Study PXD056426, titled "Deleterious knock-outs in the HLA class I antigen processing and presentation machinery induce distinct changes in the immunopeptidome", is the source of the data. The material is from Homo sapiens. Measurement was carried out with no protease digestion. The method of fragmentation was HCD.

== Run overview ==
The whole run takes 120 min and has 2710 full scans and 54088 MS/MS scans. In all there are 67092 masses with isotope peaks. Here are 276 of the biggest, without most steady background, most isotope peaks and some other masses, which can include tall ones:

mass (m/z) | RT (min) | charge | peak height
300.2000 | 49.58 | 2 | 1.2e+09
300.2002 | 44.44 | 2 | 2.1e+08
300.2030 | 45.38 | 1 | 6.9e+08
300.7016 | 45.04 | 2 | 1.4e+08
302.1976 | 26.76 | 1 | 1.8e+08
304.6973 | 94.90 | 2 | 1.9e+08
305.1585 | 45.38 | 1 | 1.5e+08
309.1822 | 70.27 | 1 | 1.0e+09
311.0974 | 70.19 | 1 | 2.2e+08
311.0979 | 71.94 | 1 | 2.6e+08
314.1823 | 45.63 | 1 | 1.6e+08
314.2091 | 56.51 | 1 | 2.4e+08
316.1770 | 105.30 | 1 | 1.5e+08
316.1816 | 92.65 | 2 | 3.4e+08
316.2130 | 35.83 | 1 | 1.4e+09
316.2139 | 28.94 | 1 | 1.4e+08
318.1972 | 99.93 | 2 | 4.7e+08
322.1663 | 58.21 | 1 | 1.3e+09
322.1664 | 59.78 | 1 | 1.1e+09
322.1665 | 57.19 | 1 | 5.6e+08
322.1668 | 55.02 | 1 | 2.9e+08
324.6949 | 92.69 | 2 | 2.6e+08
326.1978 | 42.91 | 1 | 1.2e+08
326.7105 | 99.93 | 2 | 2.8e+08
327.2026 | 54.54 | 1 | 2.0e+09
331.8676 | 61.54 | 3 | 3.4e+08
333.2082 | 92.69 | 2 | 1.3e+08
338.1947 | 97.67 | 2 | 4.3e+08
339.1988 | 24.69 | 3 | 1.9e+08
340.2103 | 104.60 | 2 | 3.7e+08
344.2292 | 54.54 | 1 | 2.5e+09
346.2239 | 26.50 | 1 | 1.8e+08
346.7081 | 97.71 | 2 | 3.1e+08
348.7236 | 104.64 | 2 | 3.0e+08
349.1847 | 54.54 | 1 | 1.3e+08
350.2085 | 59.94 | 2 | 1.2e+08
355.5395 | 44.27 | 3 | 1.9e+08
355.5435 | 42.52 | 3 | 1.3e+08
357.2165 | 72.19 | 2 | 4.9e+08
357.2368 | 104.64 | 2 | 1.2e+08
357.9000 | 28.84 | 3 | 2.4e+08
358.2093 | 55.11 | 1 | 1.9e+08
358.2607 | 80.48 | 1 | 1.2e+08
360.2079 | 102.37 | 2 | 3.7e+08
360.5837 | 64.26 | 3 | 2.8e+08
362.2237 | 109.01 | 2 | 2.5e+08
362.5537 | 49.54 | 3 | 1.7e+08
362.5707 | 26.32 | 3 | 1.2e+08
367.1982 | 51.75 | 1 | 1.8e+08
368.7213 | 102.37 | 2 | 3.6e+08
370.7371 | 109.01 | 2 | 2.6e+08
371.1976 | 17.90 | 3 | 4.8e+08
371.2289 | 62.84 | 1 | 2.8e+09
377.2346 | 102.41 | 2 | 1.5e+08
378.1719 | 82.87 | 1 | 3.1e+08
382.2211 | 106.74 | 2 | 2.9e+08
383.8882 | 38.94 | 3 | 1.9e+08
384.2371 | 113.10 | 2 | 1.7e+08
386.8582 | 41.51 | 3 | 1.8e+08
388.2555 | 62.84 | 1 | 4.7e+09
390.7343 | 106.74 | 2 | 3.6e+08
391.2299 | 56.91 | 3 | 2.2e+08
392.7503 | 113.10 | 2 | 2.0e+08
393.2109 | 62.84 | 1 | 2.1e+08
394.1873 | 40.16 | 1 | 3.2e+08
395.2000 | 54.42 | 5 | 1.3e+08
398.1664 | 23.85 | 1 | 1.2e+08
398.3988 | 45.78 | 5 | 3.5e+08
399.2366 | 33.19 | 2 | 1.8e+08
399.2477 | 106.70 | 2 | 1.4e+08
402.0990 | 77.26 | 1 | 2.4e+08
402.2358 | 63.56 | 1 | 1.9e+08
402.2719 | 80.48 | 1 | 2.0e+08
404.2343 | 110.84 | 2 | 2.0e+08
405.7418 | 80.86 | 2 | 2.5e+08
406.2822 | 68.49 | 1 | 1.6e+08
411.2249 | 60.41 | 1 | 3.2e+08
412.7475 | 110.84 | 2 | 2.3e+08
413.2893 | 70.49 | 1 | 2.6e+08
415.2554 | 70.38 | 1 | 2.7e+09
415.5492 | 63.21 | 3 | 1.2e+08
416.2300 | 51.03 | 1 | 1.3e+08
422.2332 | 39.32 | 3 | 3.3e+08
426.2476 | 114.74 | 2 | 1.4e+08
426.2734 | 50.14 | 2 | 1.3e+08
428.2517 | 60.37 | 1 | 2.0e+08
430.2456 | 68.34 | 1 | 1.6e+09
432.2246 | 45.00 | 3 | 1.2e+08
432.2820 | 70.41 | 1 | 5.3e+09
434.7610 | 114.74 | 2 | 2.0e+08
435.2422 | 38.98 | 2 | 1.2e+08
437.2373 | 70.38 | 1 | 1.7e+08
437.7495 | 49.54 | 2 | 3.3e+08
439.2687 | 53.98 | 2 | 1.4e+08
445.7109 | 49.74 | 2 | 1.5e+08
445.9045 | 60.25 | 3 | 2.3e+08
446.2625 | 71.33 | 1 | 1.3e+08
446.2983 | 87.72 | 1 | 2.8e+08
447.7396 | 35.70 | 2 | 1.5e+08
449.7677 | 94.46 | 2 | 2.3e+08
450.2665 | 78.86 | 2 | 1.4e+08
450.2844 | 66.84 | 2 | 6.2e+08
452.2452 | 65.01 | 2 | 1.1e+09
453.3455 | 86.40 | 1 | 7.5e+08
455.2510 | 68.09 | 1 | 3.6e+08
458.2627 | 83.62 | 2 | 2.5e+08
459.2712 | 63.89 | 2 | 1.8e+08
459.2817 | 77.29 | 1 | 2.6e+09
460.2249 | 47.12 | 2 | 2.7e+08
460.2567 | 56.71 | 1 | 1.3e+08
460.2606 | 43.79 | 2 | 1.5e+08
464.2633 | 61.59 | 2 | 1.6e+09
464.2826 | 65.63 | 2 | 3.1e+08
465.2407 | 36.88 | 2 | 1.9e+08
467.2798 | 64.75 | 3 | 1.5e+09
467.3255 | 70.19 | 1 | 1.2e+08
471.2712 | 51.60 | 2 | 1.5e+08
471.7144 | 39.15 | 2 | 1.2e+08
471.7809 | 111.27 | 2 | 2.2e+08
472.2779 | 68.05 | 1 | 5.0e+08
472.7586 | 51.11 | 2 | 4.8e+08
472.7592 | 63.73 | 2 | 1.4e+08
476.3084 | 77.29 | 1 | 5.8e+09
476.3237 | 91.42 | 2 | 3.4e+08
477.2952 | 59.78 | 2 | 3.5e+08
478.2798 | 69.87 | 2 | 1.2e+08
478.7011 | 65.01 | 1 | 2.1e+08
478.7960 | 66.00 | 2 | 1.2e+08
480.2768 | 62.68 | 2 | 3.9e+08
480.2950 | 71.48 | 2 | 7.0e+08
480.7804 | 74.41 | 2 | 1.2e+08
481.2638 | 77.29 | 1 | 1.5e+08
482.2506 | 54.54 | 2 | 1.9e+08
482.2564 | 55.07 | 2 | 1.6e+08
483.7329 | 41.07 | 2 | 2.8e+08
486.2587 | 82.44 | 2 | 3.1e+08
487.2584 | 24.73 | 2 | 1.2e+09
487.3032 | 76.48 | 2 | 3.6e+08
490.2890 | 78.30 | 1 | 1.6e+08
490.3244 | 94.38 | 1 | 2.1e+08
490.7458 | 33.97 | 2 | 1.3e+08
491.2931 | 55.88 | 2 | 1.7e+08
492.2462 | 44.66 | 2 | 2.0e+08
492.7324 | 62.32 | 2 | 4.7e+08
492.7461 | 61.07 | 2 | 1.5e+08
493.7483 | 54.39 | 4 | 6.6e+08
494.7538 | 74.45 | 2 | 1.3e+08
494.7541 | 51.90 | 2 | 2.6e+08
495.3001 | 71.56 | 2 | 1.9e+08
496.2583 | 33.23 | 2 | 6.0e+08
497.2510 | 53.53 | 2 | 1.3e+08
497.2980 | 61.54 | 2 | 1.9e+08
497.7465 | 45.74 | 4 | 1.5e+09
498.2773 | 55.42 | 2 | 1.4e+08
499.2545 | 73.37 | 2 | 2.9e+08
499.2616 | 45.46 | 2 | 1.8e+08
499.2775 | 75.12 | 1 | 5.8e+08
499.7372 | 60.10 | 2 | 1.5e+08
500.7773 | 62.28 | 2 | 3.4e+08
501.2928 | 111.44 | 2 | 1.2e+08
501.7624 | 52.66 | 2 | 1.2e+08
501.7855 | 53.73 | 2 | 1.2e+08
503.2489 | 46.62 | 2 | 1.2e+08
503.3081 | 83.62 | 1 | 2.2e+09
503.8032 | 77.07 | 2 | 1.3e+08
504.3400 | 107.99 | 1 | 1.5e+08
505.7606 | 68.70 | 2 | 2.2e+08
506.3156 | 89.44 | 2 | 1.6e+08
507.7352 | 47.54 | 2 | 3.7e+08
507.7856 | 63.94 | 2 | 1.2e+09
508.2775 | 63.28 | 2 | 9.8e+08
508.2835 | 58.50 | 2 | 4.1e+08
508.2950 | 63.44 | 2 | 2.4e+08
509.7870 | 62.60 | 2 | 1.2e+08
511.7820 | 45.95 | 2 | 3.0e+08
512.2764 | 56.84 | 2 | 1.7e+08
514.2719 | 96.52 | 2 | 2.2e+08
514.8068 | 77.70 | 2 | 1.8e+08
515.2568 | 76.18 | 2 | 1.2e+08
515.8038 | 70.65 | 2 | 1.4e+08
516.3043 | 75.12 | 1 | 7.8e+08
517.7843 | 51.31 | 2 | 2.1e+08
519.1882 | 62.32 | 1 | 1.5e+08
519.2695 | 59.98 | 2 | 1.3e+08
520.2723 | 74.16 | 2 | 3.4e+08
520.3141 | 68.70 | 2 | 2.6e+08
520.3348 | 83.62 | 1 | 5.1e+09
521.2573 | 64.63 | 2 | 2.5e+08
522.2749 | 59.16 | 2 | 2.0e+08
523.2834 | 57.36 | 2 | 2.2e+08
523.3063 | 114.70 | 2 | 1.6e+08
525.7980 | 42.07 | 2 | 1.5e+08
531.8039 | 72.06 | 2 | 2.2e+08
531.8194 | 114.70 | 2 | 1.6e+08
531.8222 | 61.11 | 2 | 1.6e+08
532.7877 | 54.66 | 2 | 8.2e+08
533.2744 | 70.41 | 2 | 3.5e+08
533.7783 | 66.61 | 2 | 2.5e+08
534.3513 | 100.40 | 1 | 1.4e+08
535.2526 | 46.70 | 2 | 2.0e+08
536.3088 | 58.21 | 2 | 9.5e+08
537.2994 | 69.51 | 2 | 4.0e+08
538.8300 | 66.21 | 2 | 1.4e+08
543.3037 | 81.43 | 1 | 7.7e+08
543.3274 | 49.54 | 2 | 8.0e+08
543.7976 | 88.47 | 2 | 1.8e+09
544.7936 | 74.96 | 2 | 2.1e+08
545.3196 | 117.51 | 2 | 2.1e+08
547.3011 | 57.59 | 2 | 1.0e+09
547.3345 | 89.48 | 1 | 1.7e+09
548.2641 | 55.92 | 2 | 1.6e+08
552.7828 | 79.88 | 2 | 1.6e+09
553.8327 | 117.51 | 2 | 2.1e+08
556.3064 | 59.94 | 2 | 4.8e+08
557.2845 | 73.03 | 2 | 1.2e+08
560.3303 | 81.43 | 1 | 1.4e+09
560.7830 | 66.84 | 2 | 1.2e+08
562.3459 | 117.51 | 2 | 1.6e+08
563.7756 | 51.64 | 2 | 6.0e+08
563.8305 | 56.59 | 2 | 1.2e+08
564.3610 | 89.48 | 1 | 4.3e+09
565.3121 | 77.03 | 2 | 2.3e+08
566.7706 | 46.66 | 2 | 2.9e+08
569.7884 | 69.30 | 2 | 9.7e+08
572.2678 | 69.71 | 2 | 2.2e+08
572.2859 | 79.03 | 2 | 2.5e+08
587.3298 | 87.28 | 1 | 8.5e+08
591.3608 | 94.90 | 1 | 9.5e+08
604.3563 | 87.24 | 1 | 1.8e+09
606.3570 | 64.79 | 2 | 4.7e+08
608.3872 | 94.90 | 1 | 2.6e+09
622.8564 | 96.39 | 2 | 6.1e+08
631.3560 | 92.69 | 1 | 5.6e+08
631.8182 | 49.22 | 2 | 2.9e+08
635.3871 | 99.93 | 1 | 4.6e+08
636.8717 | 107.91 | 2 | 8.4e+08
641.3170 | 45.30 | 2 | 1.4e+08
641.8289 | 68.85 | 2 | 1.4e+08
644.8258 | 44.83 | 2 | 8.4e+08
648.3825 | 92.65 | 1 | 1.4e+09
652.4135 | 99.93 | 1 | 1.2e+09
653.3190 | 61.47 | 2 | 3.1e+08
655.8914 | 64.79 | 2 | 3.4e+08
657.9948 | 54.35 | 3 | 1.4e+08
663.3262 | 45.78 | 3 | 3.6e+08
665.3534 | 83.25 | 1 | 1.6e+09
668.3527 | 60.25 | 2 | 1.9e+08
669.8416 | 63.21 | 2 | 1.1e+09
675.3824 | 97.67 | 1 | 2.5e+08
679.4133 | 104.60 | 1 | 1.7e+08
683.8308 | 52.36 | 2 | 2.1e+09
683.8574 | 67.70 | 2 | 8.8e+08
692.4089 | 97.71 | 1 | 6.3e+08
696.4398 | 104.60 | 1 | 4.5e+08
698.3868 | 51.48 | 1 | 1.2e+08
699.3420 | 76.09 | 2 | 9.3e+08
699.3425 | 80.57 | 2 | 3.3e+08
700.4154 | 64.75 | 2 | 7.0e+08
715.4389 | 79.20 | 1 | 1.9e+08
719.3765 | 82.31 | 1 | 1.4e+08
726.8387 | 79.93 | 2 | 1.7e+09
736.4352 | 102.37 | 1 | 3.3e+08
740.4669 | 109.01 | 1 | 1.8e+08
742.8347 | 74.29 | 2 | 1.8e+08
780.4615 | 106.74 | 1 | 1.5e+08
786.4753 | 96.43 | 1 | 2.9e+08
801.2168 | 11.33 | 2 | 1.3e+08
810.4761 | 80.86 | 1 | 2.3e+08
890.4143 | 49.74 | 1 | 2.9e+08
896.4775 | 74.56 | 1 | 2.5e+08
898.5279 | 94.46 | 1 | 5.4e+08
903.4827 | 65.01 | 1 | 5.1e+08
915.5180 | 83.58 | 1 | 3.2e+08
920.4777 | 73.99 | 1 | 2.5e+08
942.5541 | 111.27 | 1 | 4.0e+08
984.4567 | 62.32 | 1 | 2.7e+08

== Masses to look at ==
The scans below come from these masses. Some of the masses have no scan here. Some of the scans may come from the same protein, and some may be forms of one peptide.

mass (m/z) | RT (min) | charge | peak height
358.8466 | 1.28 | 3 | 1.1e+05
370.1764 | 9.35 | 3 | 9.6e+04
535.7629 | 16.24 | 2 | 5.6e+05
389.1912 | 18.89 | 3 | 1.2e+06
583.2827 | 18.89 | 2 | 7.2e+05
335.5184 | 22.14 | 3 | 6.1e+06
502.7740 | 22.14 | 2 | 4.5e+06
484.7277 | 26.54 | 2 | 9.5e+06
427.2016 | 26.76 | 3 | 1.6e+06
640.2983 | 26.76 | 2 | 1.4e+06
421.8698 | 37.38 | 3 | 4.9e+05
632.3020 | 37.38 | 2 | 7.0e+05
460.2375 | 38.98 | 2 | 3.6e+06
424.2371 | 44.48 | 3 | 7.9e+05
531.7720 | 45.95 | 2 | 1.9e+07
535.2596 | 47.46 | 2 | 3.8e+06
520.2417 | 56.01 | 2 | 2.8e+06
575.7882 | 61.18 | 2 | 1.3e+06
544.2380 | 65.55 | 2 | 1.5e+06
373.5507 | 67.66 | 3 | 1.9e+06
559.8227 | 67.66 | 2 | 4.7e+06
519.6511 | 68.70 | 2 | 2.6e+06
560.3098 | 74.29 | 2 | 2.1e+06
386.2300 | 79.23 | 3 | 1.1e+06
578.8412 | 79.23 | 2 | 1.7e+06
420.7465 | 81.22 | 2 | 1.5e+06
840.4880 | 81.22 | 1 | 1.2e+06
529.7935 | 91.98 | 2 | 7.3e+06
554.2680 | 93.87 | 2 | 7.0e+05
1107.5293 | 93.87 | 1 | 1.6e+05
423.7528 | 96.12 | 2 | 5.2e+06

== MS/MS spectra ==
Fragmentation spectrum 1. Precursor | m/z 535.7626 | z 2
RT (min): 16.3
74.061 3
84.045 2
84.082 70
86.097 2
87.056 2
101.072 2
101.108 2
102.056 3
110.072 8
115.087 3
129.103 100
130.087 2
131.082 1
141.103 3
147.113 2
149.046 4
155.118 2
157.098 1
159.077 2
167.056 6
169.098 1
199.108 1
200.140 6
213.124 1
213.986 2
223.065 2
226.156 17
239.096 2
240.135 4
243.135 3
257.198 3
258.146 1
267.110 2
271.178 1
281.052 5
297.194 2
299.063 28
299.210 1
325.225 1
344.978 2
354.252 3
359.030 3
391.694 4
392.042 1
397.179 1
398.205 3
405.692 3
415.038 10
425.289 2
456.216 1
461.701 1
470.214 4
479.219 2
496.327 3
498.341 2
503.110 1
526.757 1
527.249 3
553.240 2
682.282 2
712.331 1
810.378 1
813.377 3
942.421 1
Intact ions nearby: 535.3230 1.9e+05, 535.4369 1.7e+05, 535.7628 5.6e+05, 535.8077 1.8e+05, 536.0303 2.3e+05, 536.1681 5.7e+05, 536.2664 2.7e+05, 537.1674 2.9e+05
Fragment annotation: 74.061 T immonium, 84.045 E-18 immonium, 84.082 K-17 immonium, 86.097 L/I immonium, 101.072 Q immonium, 101.108 a1, 102.056 E immonium, 110.072 H immonium, 240.135 b2-18, 243.135 y2-18, 258.146 b2, 397.179 b7-17^2, 398.205 y3, 405.692 b7^2, 461.701 b8-17^2, 470.214 b8^2, 526.757 precursor-18^2, 527.249 y4, 712.331 y6, 810.378 b7, 813.377 y7, 942.421 y8
Matches:
* KETGQEHEL [fairly confident, 90%]
From: Eukaryotic peptide chain release factor subunit 1 (ETF1, P62495)

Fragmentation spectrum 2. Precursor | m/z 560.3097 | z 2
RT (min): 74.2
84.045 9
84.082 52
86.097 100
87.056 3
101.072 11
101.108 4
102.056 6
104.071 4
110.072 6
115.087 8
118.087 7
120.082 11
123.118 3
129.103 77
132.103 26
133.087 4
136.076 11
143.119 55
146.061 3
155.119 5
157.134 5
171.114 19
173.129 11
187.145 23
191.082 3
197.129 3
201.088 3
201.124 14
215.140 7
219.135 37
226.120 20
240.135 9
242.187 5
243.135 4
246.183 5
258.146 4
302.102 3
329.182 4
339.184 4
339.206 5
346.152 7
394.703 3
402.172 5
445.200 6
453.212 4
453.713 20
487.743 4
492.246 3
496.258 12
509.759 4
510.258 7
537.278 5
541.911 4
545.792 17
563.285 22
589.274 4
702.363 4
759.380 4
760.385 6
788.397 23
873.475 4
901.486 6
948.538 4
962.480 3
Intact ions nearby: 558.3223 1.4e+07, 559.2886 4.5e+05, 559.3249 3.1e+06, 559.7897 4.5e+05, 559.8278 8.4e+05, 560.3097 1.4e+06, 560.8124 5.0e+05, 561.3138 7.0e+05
Fragment annotation: 84.045 E-18 immonium, 84.082 K-17 immonium, 86.097 L/I immonium, 101.072 Q immonium, 101.108 a1, 102.056 E immonium, 132.103 y1, 136.076 Y immonium, 201.124 y2-18, 219.135 y2, 240.135 b2-18, 258.146 b2, 329.182 b3, 339.206 int. PQI, 394.703 b7^2, 492.246 b4, 563.285 b5, 788.397 b7, 901.486 b8
Matches:
* KEAYAPQISL [confident, 99%]
From: Granule associated Rac and RHOG effector protein 1 (GARRE1, O15063)

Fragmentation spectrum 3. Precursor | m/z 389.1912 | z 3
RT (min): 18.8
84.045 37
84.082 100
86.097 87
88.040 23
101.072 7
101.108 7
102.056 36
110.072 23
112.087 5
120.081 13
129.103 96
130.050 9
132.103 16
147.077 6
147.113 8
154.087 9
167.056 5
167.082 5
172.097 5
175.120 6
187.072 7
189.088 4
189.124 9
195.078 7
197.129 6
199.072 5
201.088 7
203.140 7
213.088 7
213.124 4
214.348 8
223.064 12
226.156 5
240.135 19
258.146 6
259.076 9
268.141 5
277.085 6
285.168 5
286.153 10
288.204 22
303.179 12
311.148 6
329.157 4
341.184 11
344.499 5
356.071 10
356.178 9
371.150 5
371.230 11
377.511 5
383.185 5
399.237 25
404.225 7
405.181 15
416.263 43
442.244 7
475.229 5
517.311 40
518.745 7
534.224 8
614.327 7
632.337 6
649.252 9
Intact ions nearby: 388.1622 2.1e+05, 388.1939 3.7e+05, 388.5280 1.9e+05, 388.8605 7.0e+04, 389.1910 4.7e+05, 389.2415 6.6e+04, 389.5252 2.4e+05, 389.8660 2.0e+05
Fragment annotation: 84.045 E-18 immonium, 84.082 K-17 immonium, 86.097 L/I immonium, 88.040 D immonium, 101.072 Q immonium, 101.108 a1, 102.056 E immonium, 112.087 R-17 immonium, 132.103 y1, 240.135 b2-18, 258.146 b2, 288.204 y2, 341.184 b3-64, 383.185 precursor-18^3, 399.237 y3-17, 405.181 b3, 416.263 y3, 517.311 y4, 534.224 b4, 614.327 y5-18, 632.337 y5, 649.252 b5
Matches:
* KEM(ox)EDTQRL [confident, 99%]
From: SMC5-SMC6 complex localization factor protein 2 (SLF2, Q8IX21)

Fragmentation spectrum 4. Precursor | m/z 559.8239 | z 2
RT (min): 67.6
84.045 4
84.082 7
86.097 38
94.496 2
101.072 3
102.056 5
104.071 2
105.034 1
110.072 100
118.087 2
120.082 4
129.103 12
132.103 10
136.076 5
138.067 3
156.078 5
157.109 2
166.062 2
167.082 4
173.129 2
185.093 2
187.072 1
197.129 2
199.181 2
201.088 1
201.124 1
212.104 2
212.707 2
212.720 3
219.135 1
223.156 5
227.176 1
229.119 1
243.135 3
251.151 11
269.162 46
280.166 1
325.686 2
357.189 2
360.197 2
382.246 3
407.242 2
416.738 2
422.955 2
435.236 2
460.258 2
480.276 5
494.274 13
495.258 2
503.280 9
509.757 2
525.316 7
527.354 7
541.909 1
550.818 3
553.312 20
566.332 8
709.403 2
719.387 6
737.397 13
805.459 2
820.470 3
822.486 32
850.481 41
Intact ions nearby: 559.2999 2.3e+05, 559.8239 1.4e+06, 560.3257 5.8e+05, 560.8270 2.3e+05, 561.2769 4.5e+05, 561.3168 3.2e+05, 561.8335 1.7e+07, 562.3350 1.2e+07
Fragment annotation: 84.045 E-18 immonium, 86.097 L/I immonium, 102.056 E immonium, 110.072 H immonium, 132.103 y1, 167.082 int. PS-18, 173.129 int. SL-28, 185.093 int. PS, 197.129 int. PV, 201.088 int. EA, 201.124 int. SL, 251.151 y2-18, 269.162 y2, 325.686 b6^2, 357.189 b3, 360.197 b7-18^2, 382.246 y3, 416.738 b8-18^2, 435.236 int. PSLH, 494.274 b9^2, 525.316 a5, 550.818 precursor-18^2, 553.312 b5, 566.332 y5, 709.403 a7, 719.387 b7-18, 737.397 b7, 822.486 a8, 850.481 b8
Matches:
* REAPVPSLHL [confident, 99%]
From: Adipose-secreted signaling protein (ADISSP, Q9GZN8)

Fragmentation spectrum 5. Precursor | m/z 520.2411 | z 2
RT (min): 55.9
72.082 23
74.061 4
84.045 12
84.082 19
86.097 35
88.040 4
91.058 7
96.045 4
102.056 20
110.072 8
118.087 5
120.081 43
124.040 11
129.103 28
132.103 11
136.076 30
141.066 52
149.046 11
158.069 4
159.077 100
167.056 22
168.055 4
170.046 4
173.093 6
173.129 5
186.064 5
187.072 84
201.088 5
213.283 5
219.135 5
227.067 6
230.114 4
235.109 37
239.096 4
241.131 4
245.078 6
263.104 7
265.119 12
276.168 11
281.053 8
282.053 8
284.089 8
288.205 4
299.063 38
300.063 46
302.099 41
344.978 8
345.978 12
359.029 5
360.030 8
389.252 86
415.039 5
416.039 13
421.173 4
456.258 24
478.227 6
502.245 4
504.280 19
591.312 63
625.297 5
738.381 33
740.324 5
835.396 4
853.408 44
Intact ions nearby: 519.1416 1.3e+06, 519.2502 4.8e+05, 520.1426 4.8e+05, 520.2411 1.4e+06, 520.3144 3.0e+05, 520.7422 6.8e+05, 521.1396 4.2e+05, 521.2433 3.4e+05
Fragment annotation: -
Matches: not identified

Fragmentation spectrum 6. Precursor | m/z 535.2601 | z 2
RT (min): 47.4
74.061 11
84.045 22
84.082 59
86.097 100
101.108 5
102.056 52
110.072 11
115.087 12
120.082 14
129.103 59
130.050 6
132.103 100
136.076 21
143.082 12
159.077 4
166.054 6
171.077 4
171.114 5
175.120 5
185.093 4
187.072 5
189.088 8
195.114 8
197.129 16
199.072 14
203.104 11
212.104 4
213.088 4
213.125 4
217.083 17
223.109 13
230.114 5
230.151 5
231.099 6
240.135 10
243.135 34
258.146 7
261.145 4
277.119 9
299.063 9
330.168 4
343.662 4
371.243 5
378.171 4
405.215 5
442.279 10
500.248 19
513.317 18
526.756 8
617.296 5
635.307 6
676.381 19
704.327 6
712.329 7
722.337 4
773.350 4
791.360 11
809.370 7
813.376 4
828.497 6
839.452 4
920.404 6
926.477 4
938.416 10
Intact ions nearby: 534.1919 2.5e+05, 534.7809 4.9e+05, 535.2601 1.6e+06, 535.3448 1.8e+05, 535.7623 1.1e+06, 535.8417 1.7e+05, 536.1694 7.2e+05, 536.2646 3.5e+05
Fragment annotation: 74.061 T immonium, 84.045 E-18 immonium, 84.082 K-17 immonium, 86.097 L/I immonium, 101.108 a1, 102.056 E immonium, 120.082 F immonium, 132.103 y1, 230.151 a2, 240.135 b2-18, 243.135 y2-18, 258.146 b2, 261.145 y2, 330.168 y3-18, 405.215 b3, 617.296 b5-18, 635.307 b5, 704.327 b6-18, 722.337 b6, 791.360 b7-18, 809.370 b7, 920.404 b8-18, 938.416 b8
Matches:
* KEFETSSEL [confident, 99%]
From: Zinc finger protein 236 (ZNF236, Q9UL36)

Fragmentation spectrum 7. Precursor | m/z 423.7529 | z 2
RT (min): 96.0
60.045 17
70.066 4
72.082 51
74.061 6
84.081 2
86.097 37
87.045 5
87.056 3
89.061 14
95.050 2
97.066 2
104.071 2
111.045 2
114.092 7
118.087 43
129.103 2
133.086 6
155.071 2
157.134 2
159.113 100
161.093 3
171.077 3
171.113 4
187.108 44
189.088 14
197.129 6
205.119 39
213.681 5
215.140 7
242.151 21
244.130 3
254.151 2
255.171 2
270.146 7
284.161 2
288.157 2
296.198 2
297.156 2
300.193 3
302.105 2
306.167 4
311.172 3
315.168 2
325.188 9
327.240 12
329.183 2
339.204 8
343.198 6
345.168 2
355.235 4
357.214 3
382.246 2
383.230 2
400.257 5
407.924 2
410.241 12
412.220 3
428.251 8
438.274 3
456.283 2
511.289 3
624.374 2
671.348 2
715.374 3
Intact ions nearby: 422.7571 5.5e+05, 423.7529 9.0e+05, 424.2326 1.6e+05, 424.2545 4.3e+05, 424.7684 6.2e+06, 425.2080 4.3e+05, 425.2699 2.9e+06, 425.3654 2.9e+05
Fragment annotation: 60.045 a1, 72.082 V immonium, 74.061 T immonium, 86.097 L/I immonium, 118.087 y1, 159.113 a2, 161.093 int. TS-28, 171.077 int. TS-18, 171.113 int. LG, 187.108 b2, 189.088 int. TS, 197.129 int. IT-18, 205.119 y2, 215.140 int. IT, 242.151 int. LGA, 288.157 y3-18, 300.193 b3, 306.167 y3, 339.204 b4-18, 343.198 int. GAIT, 355.235 int. LGAI, 357.214 b4, 400.257 a5, 410.241 b5-18, 428.251 b5, 624.374 b7-18
Matches:
* SVLGAITSV [leaning, 70%]
* LTAAATLSV [doubtful, 25%]
Another sequence also explains some of the peaks.
From: Eukaryotic peptide chain release factor subunit 1 (ETF1, P62495), if the peptide is right

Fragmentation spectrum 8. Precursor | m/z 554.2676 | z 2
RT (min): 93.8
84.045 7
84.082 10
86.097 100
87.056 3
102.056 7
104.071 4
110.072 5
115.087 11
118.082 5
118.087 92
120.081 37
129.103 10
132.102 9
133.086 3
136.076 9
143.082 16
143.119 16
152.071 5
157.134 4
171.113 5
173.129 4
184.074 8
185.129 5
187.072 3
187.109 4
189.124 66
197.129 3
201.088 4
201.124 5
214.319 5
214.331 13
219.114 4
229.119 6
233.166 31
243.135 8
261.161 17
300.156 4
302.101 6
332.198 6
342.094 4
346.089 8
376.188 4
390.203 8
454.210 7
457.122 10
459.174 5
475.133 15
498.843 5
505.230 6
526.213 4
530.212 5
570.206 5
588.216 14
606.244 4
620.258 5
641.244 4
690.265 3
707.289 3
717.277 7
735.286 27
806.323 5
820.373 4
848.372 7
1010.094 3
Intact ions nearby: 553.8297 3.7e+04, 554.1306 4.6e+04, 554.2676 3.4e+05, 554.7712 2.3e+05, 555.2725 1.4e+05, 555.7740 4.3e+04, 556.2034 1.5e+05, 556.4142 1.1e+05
Fragment annotation: 84.045 E-18 immonium, 86.097 L/I immonium, 102.056 E immonium, 115.087 int. AA-28, 118.087 y1, 120.081 F immonium, 143.082 int. AA, 157.134 int. IA-28, 171.113 y2-18, 185.129 int. IA, 189.124 y2, 201.124 int. DI-28, 229.119 int. DI, 233.166 a2, 243.135 int. LE, 261.161 b2, 300.156 int. DIA, 346.089 int. DDD, 390.203 b3, 459.174 int. DDDI, 475.133 int. EDDD, 505.230 b4, 620.258 b5, 707.289 a6, 717.277 b6-18, 735.286 b6, 820.373 a7, 848.372 b7
Matches:
* FLEDDDIAAV [confident, 99%]
From: Glutamine--fructose-6-phosphate aminotransferase [isomerizing] 2 (GFPT2, O94808)

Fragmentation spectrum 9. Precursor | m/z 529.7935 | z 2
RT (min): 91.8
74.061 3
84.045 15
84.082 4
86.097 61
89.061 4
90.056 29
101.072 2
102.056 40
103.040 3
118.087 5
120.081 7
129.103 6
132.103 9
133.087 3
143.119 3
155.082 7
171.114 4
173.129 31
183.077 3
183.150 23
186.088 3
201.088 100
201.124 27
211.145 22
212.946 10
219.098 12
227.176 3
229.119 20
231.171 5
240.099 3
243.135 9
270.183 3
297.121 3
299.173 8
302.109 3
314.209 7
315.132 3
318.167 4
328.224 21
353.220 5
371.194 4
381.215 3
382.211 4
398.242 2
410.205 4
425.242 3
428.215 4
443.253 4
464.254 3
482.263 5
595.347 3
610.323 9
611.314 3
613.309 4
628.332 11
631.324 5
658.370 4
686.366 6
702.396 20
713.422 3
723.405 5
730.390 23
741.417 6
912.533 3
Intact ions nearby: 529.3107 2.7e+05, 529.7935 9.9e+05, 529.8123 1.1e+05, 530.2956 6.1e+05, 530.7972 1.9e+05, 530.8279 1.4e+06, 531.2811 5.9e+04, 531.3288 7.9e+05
Fragment annotation: -
Matches: none found

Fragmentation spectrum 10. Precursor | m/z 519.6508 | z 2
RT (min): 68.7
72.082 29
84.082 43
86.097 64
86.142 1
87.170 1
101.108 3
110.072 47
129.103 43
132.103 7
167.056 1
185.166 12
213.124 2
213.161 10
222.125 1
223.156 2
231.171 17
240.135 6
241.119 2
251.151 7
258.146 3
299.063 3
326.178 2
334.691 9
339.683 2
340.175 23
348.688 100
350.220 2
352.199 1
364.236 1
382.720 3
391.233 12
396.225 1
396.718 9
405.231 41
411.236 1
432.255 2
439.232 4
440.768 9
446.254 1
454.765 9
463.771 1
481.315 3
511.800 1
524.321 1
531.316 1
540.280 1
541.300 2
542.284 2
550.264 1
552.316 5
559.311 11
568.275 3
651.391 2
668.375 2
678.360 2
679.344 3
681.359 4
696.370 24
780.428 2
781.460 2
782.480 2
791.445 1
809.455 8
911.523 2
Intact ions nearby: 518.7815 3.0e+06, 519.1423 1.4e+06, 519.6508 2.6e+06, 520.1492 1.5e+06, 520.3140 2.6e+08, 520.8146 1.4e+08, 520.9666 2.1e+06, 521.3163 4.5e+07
Fragment annotation: -
Matches: no peptide assigned
A peptide near this m/z would explain some peaks: KESTLHLVL (2+, m/z 520.31): 132.103 y1, 231.171 y2, 258.146 b2, 481.315 y4, 559.311 b5, 696.370 b6, 782.480 y7, 809.455 b7, 911.523 y8

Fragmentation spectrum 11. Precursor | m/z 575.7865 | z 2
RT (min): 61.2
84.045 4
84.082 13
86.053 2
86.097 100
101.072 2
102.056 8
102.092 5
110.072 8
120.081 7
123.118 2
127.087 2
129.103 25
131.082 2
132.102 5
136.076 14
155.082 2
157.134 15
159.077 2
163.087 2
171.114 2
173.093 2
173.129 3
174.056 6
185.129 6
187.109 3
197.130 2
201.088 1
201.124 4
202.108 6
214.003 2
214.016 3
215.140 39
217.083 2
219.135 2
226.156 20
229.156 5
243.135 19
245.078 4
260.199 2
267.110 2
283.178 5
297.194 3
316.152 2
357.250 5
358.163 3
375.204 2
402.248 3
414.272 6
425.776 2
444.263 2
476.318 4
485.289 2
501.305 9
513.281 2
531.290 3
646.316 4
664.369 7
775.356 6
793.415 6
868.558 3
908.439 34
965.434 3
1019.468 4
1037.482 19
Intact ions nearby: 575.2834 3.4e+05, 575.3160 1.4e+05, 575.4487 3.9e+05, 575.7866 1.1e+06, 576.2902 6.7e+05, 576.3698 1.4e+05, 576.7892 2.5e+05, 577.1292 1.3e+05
Fragment annotation: 84.045 E-18 immonium, 84.082 K-17 immonium, 86.097 L/I immonium, 102.056 E immonium, 127.087 int. GP-28, 132.102 y1, 136.076 Y immonium, 155.082 int. GP, 215.140 a2, 217.083 int. ED-28, 226.156 int. PK, 243.135 b2, 245.078 int. ED, 260.199 y2, 283.178 int. GPK, 357.250 y3, 358.163 b3, 414.272 y4, 501.305 y5, 664.369 y6, 793.415 y7, 908.439 y8, 1019.468 b9, 1037.482 y9
Matches:
* IEDEYSGPKL [confident, 99%]
From: Serine/threonine-protein phosphatase 5 (PPP5C, P53041)

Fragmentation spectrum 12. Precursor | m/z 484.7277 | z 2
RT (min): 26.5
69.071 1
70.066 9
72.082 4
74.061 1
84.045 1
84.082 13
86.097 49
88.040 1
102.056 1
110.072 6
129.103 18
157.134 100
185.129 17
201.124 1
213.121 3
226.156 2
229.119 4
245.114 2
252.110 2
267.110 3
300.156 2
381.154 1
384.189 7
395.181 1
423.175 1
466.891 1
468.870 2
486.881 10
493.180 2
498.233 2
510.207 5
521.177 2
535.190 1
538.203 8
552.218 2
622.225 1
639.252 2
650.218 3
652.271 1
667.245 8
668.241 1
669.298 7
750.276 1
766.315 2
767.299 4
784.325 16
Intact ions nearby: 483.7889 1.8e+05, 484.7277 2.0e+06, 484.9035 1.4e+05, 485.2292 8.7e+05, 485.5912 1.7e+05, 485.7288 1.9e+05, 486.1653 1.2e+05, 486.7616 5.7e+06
Fragment annotation: 72.082 V immonium, 84.045 E-18 immonium, 86.097 L/I immonium, 88.040 D immonium, 102.056 E immonium, 110.072 H immonium, 157.134 a2, 185.129 b2, 229.119 y2-18, 252.110 int. NH, 267.110 int. HE, 300.156 b3, 381.154 int. NHE, 384.189 y3, 423.175 int. GNNH, 498.233 y4, 652.271 y6-17, 669.298 y6, 766.315 y7-18, 767.299 y7-17, 784.325 y7
Matches:
* AIDGNNHEV [confident, 99%]
From: Glutamine--fructose-6-phosphate aminotransferase [isomerizing] 2 (GFPT2, O94808)

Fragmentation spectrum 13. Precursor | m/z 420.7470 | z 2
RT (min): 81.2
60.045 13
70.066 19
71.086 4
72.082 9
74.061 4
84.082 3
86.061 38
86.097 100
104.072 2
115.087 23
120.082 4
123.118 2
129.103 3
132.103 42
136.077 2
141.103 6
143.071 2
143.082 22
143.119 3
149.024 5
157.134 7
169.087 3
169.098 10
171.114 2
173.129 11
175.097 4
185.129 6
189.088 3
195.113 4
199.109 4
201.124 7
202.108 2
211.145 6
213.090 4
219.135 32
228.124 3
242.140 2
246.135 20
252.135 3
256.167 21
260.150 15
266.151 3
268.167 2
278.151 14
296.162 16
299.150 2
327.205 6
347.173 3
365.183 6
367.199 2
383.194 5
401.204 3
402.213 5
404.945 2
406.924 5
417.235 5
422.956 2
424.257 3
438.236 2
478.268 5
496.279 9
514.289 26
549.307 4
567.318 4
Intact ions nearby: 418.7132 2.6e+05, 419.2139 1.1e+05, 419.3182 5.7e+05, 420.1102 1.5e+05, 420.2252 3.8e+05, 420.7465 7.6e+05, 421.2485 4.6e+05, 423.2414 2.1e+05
Fragment annotation: 60.045 S immonium, 70.066 P immonium, 74.061 T immonium, 86.097 L/I immonium, 115.087 a2, 132.103 y1, 141.103 int. AP-28, 143.082 b2, 157.134 int. AI-28, 169.098 int. AP, 171.114 int. PT-28, 185.129 int. AI, 189.088 int. TS, 195.113 int. PP, 199.109 int. PT, 201.124 y2-18, 219.135 y2, 256.167 b3, 266.151 int. APP, 278.151 int. PPT-18, 296.162 int. PPT, 327.205 b4, 367.199 int. APPT, 383.194 int. PPTS, 417.235 y4, 424.257 b5, 496.279 y5-18, 514.289 y5, 567.318 y6-18
Matches:
* AAIAPPTSL [confident, 99%]
From: Splicing factor 45 (RBM17, Q96I25)

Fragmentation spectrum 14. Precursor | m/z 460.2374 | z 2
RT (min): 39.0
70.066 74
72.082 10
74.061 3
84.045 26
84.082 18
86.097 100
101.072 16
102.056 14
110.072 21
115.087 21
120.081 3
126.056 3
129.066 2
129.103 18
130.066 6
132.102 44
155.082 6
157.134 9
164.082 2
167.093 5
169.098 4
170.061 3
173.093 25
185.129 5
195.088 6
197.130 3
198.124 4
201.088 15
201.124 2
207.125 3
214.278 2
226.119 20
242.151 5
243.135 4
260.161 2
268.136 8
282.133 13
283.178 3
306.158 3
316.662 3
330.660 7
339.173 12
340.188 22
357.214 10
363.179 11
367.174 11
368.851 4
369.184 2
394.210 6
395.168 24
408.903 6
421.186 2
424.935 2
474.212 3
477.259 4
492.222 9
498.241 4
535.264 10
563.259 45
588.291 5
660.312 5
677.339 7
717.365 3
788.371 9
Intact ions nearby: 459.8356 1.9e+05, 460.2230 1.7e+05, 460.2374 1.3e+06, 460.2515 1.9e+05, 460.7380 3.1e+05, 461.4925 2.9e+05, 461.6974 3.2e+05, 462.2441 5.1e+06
Fragment annotation: 70.066 P immonium, 84.045 E-18 immonium, 86.097 L/I immonium, 101.072 Q immonium, 102.056 E immonium, 110.072 H immonium, 132.102 y1, 167.093 int. GH-28, 169.098 int. PA, 173.093 a2, 195.088 int. GH, 198.124 int. PQ-28, 201.088 b2, 226.119 int. PQ, 242.151 y2-18, 243.135 y2-17, 260.161 y2, 282.133 b6^2, 306.158 int. HPA, 330.660 b7^2, 340.188 y3-17, 357.214 y3, 363.179 int. GHPA, 367.174 a4, 394.210 int. PAPQ, 395.168 b4, 421.186 int. EGHP, 474.212 b5-18, 492.222 b5, 535.264 a6, 563.259 b6, 660.312 b7, 788.371 b8
Matches:
* AEGHPAPQI [confident, 99%]
From: Leucine-rich repeats and immunoglobulin-like domains protein 2 (LRIG2, O94898)

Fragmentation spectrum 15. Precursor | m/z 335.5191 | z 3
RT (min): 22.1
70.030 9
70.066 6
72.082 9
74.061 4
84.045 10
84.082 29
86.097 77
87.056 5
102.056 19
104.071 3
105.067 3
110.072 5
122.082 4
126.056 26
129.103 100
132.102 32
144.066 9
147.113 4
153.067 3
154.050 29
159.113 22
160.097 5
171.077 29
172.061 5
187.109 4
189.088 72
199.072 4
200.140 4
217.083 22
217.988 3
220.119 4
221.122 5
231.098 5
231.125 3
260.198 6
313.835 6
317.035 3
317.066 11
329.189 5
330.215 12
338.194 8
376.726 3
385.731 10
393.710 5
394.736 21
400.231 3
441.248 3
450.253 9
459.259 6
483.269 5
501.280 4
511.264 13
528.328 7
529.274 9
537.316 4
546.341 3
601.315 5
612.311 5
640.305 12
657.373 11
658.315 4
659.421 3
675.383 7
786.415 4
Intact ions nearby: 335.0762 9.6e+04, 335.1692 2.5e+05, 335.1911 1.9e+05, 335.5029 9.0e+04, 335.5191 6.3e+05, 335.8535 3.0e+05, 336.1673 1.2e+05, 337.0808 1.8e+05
Fragment annotation: 74.061 T immonium, 84.045 E-18 immonium, 84.082 K-17 immonium, 86.097 L/I immonium, 102.056 E immonium, 132.102 y1, 189.088 a2, 199.072 b2-18, 217.083 b2, 260.198 y2, 330.215 y6^2, 385.731 y7-18^2, 394.736 y7^2, 400.231 int. TRAA, 450.253 y8-18^2, 459.259 y8^2, 659.421 y6
Matches:
* SEETRAAKL [confident, 99%]
From: Proline/serine-rich coiled-coil protein 1 (PSRC1, Q6PGN9)

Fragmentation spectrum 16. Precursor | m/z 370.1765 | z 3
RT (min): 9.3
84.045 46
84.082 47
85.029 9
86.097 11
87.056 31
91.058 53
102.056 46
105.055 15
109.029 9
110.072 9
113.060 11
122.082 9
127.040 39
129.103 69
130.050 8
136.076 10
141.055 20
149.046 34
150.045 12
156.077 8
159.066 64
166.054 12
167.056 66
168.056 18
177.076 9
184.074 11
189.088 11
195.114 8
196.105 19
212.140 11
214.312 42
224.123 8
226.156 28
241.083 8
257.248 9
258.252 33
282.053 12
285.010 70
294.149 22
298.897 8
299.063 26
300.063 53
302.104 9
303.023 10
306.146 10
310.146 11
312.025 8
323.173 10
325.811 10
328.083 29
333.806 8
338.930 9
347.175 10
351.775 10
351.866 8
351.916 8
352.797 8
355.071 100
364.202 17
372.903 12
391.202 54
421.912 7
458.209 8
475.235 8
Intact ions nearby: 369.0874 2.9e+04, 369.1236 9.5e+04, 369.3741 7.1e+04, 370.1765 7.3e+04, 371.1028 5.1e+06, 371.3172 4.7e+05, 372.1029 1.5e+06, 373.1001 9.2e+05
Fragment annotation: -
Matches: unknown

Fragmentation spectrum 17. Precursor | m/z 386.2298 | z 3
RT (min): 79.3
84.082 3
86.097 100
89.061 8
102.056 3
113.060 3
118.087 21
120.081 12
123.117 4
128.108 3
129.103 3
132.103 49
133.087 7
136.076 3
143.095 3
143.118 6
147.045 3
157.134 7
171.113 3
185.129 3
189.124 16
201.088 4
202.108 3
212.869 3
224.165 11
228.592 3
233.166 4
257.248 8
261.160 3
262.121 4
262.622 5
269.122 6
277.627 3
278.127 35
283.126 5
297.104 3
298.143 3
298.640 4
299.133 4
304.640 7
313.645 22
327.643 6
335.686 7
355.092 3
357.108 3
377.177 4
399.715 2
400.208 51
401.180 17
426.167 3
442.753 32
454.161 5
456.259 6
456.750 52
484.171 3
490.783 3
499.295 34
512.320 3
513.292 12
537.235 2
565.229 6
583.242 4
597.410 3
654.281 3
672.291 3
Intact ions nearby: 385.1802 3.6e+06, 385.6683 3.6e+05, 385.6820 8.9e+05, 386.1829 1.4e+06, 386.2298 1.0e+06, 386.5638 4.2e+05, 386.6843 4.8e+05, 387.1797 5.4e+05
Fragment annotation: 86.097 L/I immonium, 102.056 E immonium, 132.103 y1, 335.686 b5^2, 400.208 b6^2, 401.180 b3, 456.750 b7^2, 512.320 int. IREL, 513.292 b8^2
Matches:
* REDIRELIL [confident, 99%]
From: Sentrin-specific protease 7 (SENP7, Q9BQF6)

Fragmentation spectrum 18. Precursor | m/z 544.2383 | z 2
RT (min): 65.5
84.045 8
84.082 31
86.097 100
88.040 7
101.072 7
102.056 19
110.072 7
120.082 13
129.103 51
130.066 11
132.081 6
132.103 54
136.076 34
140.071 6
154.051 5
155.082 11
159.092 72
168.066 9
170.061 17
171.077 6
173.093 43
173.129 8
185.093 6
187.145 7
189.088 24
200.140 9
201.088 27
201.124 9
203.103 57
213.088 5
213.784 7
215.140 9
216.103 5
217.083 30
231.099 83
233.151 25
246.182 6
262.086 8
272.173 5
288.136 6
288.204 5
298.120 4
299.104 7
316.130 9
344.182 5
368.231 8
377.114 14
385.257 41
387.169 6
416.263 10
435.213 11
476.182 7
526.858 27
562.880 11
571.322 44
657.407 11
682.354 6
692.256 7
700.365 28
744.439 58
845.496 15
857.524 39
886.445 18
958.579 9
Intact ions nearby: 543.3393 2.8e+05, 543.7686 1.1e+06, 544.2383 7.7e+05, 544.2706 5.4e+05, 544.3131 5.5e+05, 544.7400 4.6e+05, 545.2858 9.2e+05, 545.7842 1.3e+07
Fragment annotation: 84.045 E-18 immonium, 86.097 L/I immonium, 88.040 D immonium, 102.056 E immonium, 132.103 y1, 136.076 Y immonium, 189.088 a2, 215.140 y2-18, 217.083 b2, 233.151 y2, 377.114 int. NM(ox)D, 476.182 int. VNM(ox)D, 692.256 b6
Matches:
* SEVNM(ox)DYTL [confident, 99%]
From: Gamma-aminobutyric acid receptor subunit beta-2 (GABRB2, P47870) (or a close relative)

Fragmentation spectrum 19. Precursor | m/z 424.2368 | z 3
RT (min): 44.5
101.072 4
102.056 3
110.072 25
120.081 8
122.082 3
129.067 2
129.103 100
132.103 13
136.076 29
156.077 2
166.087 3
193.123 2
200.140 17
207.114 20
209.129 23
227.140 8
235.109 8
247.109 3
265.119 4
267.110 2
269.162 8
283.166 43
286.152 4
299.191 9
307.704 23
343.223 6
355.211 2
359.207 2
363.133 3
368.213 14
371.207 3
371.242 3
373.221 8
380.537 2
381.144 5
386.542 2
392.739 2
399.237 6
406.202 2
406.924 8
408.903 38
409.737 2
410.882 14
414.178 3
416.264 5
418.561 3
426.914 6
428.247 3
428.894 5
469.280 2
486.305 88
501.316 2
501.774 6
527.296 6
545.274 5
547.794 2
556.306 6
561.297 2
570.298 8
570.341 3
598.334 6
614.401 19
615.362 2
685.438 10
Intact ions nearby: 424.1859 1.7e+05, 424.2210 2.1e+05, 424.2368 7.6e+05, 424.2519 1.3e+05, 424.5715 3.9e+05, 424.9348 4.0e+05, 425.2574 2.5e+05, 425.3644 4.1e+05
Fragment annotation: 101.072 Q immonium, 102.056 E immonium, 110.072 H immonium, 120.081 F immonium, 132.103 y1, 269.162 y2, 286.152 b2, 371.242 a3, 399.237 b3, 418.561 precursor-17^3, 428.247 b7-18^2, 501.774 b8^2, 527.296 b4, 545.274 y4, 561.297 b9-18^2, 570.341 a5, 598.334 b5
Matches:
* RELQAKFEHL [confident, 99%]
From: Septin-10 (SEPTIN10, Q9P0V9)

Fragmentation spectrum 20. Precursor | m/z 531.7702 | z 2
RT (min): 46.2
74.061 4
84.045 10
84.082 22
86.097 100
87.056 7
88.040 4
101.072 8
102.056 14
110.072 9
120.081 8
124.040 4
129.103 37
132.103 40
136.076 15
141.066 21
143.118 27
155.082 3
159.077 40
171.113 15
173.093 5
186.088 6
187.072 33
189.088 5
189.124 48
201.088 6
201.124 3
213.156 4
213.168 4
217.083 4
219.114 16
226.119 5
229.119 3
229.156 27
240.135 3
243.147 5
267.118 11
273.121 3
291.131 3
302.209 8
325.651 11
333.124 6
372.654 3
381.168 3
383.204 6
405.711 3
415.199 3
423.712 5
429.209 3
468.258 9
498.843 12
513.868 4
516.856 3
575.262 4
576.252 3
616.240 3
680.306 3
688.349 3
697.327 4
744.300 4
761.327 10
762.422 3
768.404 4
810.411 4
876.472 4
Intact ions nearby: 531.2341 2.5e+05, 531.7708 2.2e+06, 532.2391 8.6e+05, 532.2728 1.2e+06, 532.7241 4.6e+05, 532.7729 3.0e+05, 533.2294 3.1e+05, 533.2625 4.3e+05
Fragment annotation: 84.045 E-18 immonium, 84.082 K-17 immonium, 86.097 L/I immonium, 87.056 N immonium, 101.072 Q immonium, 102.056 E immonium, 132.103 y1, 159.077 a2, 171.113 y2-18, 186.088 int. GQ, 187.072 b2, 189.124 y2, 243.147 int. NK, 273.121 a3, 302.209 y3, 333.124 int. M(ox)GQ, 372.654 b7-17^2, 381.168 b7^2, 429.209 b4, 576.252 b5, 616.240 b6-17, 697.327 b7-64, 744.300 b7-17, 761.327 b7, 762.422 y7, 810.411 b8-64, 876.472 y8
Matches:
* GENKM(ox)GQLGL [confident, 99%]
From: Protein RCC2 (RCC2, Q9P258)

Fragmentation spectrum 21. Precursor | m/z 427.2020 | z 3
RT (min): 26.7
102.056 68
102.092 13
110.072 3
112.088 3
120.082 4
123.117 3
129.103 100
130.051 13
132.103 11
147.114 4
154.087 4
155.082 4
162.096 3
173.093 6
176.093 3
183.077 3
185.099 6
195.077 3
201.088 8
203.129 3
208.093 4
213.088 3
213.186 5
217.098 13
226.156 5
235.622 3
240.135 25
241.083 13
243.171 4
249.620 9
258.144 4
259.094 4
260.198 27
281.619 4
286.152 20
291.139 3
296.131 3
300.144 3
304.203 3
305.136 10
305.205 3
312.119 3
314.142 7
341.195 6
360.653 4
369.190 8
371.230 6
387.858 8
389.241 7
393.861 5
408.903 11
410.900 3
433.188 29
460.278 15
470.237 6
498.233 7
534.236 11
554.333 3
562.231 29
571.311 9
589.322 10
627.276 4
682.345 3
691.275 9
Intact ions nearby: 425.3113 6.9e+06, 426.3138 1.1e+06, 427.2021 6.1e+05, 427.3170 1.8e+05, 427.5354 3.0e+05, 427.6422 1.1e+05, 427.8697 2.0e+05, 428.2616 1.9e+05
Fragment annotation: 102.056 E immonium, 112.088 R-17 immonium, 132.103 y1, 208.093 b3-18^2, 217.098 b3^2, 243.171 y2-17, 260.198 y2, 281.619 b4^2, 286.152 b2, 369.190 b3-64, 371.230 y3-18, 389.241 y3, 433.188 b3, 460.278 y4, 498.233 b4-64, 534.236 a4, 562.231 b4, 571.311 y5-18, 589.322 y5, 627.276 b5-64, 691.275 b5
Matches:
* REM(ox)EEEAEKL [confident, 99%]
From: Polyadenylate-binding protein 2 (PABPN1, Q86U42)

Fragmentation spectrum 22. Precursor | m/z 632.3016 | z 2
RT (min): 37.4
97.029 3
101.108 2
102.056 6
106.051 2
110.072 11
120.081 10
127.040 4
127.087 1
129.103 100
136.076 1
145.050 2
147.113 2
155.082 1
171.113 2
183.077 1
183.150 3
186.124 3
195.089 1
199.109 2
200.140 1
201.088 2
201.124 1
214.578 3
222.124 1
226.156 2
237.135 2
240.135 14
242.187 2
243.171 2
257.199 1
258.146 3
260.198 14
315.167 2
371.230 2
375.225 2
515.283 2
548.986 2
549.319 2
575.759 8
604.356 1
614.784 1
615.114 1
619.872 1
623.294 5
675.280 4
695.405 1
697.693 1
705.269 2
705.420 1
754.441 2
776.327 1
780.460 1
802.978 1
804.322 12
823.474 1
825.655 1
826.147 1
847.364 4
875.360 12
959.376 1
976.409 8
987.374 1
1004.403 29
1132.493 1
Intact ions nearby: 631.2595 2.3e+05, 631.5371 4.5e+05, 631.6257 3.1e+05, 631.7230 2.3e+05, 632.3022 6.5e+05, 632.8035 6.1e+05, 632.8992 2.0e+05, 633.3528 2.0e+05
Fragment annotation: 101.108 K immonium, 102.056 E immonium, 242.187 y2-18, 243.171 y2-17, 260.198 y2, 371.230 y3-18, 623.294 precursor-18^2, 675.280 b5, 776.327 a6, 804.322 b6, 847.364 a7, 875.360 b7, 976.409 a8, 987.374 b8-17, 1004.403 b8, 1132.493 b9
Matches:
* REMEEEAEKL [confident, 99%]
From: Polyadenylate-binding protein 2 (PABPN1, Q86U42)

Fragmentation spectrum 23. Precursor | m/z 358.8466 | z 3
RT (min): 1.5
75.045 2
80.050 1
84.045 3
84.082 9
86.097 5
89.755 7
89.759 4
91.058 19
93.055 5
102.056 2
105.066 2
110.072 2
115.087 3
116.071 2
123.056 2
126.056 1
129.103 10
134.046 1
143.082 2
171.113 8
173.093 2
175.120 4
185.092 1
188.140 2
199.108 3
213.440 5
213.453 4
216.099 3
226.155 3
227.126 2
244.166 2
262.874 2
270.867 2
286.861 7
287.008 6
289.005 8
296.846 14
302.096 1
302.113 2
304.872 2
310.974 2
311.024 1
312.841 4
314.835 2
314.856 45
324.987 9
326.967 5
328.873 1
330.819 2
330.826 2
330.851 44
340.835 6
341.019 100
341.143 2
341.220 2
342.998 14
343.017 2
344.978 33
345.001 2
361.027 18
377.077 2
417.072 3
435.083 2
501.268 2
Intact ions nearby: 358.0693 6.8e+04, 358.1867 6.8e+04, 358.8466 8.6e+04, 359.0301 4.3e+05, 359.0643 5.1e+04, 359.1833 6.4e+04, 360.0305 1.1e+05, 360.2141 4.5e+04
Fragment annotation: -
Matches: unknown

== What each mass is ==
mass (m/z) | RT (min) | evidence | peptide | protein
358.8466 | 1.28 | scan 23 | unknown | -
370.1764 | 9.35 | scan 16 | unknown | -
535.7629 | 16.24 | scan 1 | KETGQEHEL | ETF1
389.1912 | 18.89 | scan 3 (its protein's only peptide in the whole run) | KEM(ox)EDTQRL | SLF2 (rests on one peptide)
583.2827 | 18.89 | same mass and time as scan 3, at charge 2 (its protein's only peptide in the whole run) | KEM(ox)EDTQRL | SLF2 (rests on one peptide)
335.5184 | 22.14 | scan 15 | SEETRAAKL | PSRC1
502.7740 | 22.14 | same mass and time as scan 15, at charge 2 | SEETRAAKL | PSRC1
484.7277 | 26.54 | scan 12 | AIDGNNHEV | GFPT2
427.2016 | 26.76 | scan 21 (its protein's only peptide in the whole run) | REM(ox)EEEAEKL | PABPN1 (rests on one peptide)
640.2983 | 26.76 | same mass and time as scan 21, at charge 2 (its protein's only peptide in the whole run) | REM(ox)EEEAEKL | PABPN1 (rests on one peptide)
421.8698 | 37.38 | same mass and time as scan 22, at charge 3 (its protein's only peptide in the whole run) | REMEEEAEKL | PABPN1 (rests on one peptide)
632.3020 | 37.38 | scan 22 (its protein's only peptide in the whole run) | REMEEEAEKL | PABPN1 (rests on one peptide)
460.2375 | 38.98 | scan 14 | AEGHPAPQI | LRIG2
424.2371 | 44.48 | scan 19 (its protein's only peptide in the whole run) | RELQAKFEHL | SEPTIN10 (rests on one peptide)
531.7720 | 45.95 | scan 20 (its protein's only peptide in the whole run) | GENKM(ox)GQLGL | RCC2 (rests on one peptide)
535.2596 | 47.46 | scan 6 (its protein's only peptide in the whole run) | KEFETSSEL | ZNF236 (rests on one peptide)
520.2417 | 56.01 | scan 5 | unknown | -
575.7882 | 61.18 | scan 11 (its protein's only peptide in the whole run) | IEDEYSGPKL | PPP5C (rests on one peptide)
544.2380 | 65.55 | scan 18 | SEVNM(ox)DYTL | GABRB2 (or a close relative)
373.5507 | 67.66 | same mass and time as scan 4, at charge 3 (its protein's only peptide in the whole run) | REAPVPSLHL | ADISSP (rests on one peptide)
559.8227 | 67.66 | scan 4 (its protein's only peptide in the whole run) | REAPVPSLHL | ADISSP (rests on one peptide)
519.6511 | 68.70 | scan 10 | unknown | -
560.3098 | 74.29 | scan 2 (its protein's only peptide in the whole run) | KEAYAPQISL | GARRE1 (rests on one peptide)
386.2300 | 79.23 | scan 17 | REDIRELIL | SENP7
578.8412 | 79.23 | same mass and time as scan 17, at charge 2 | REDIRELIL | SENP7
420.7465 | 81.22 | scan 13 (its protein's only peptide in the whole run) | AAIAPPTSL | RBM17 (rests on one peptide)
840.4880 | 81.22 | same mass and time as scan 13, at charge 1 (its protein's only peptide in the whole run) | AAIAPPTSL | RBM17 (rests on one peptide)
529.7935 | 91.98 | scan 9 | unknown | -
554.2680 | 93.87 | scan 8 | FLEDDDIAAV | GFPT2
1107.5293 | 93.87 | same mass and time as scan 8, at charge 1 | FLEDDDIAAV | GFPT2
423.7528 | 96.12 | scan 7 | SVLGAITSV (uncertain) | ETF1, if the peptide is right

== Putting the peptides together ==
- Scans 8 and 12: 2 peptides of Glutamine--fructose-6-phosphate aminotransferase [isomerizing] 2 (GFPT2, O94808). These scans cover residues 41-49 and 276-285 of its 682 residues.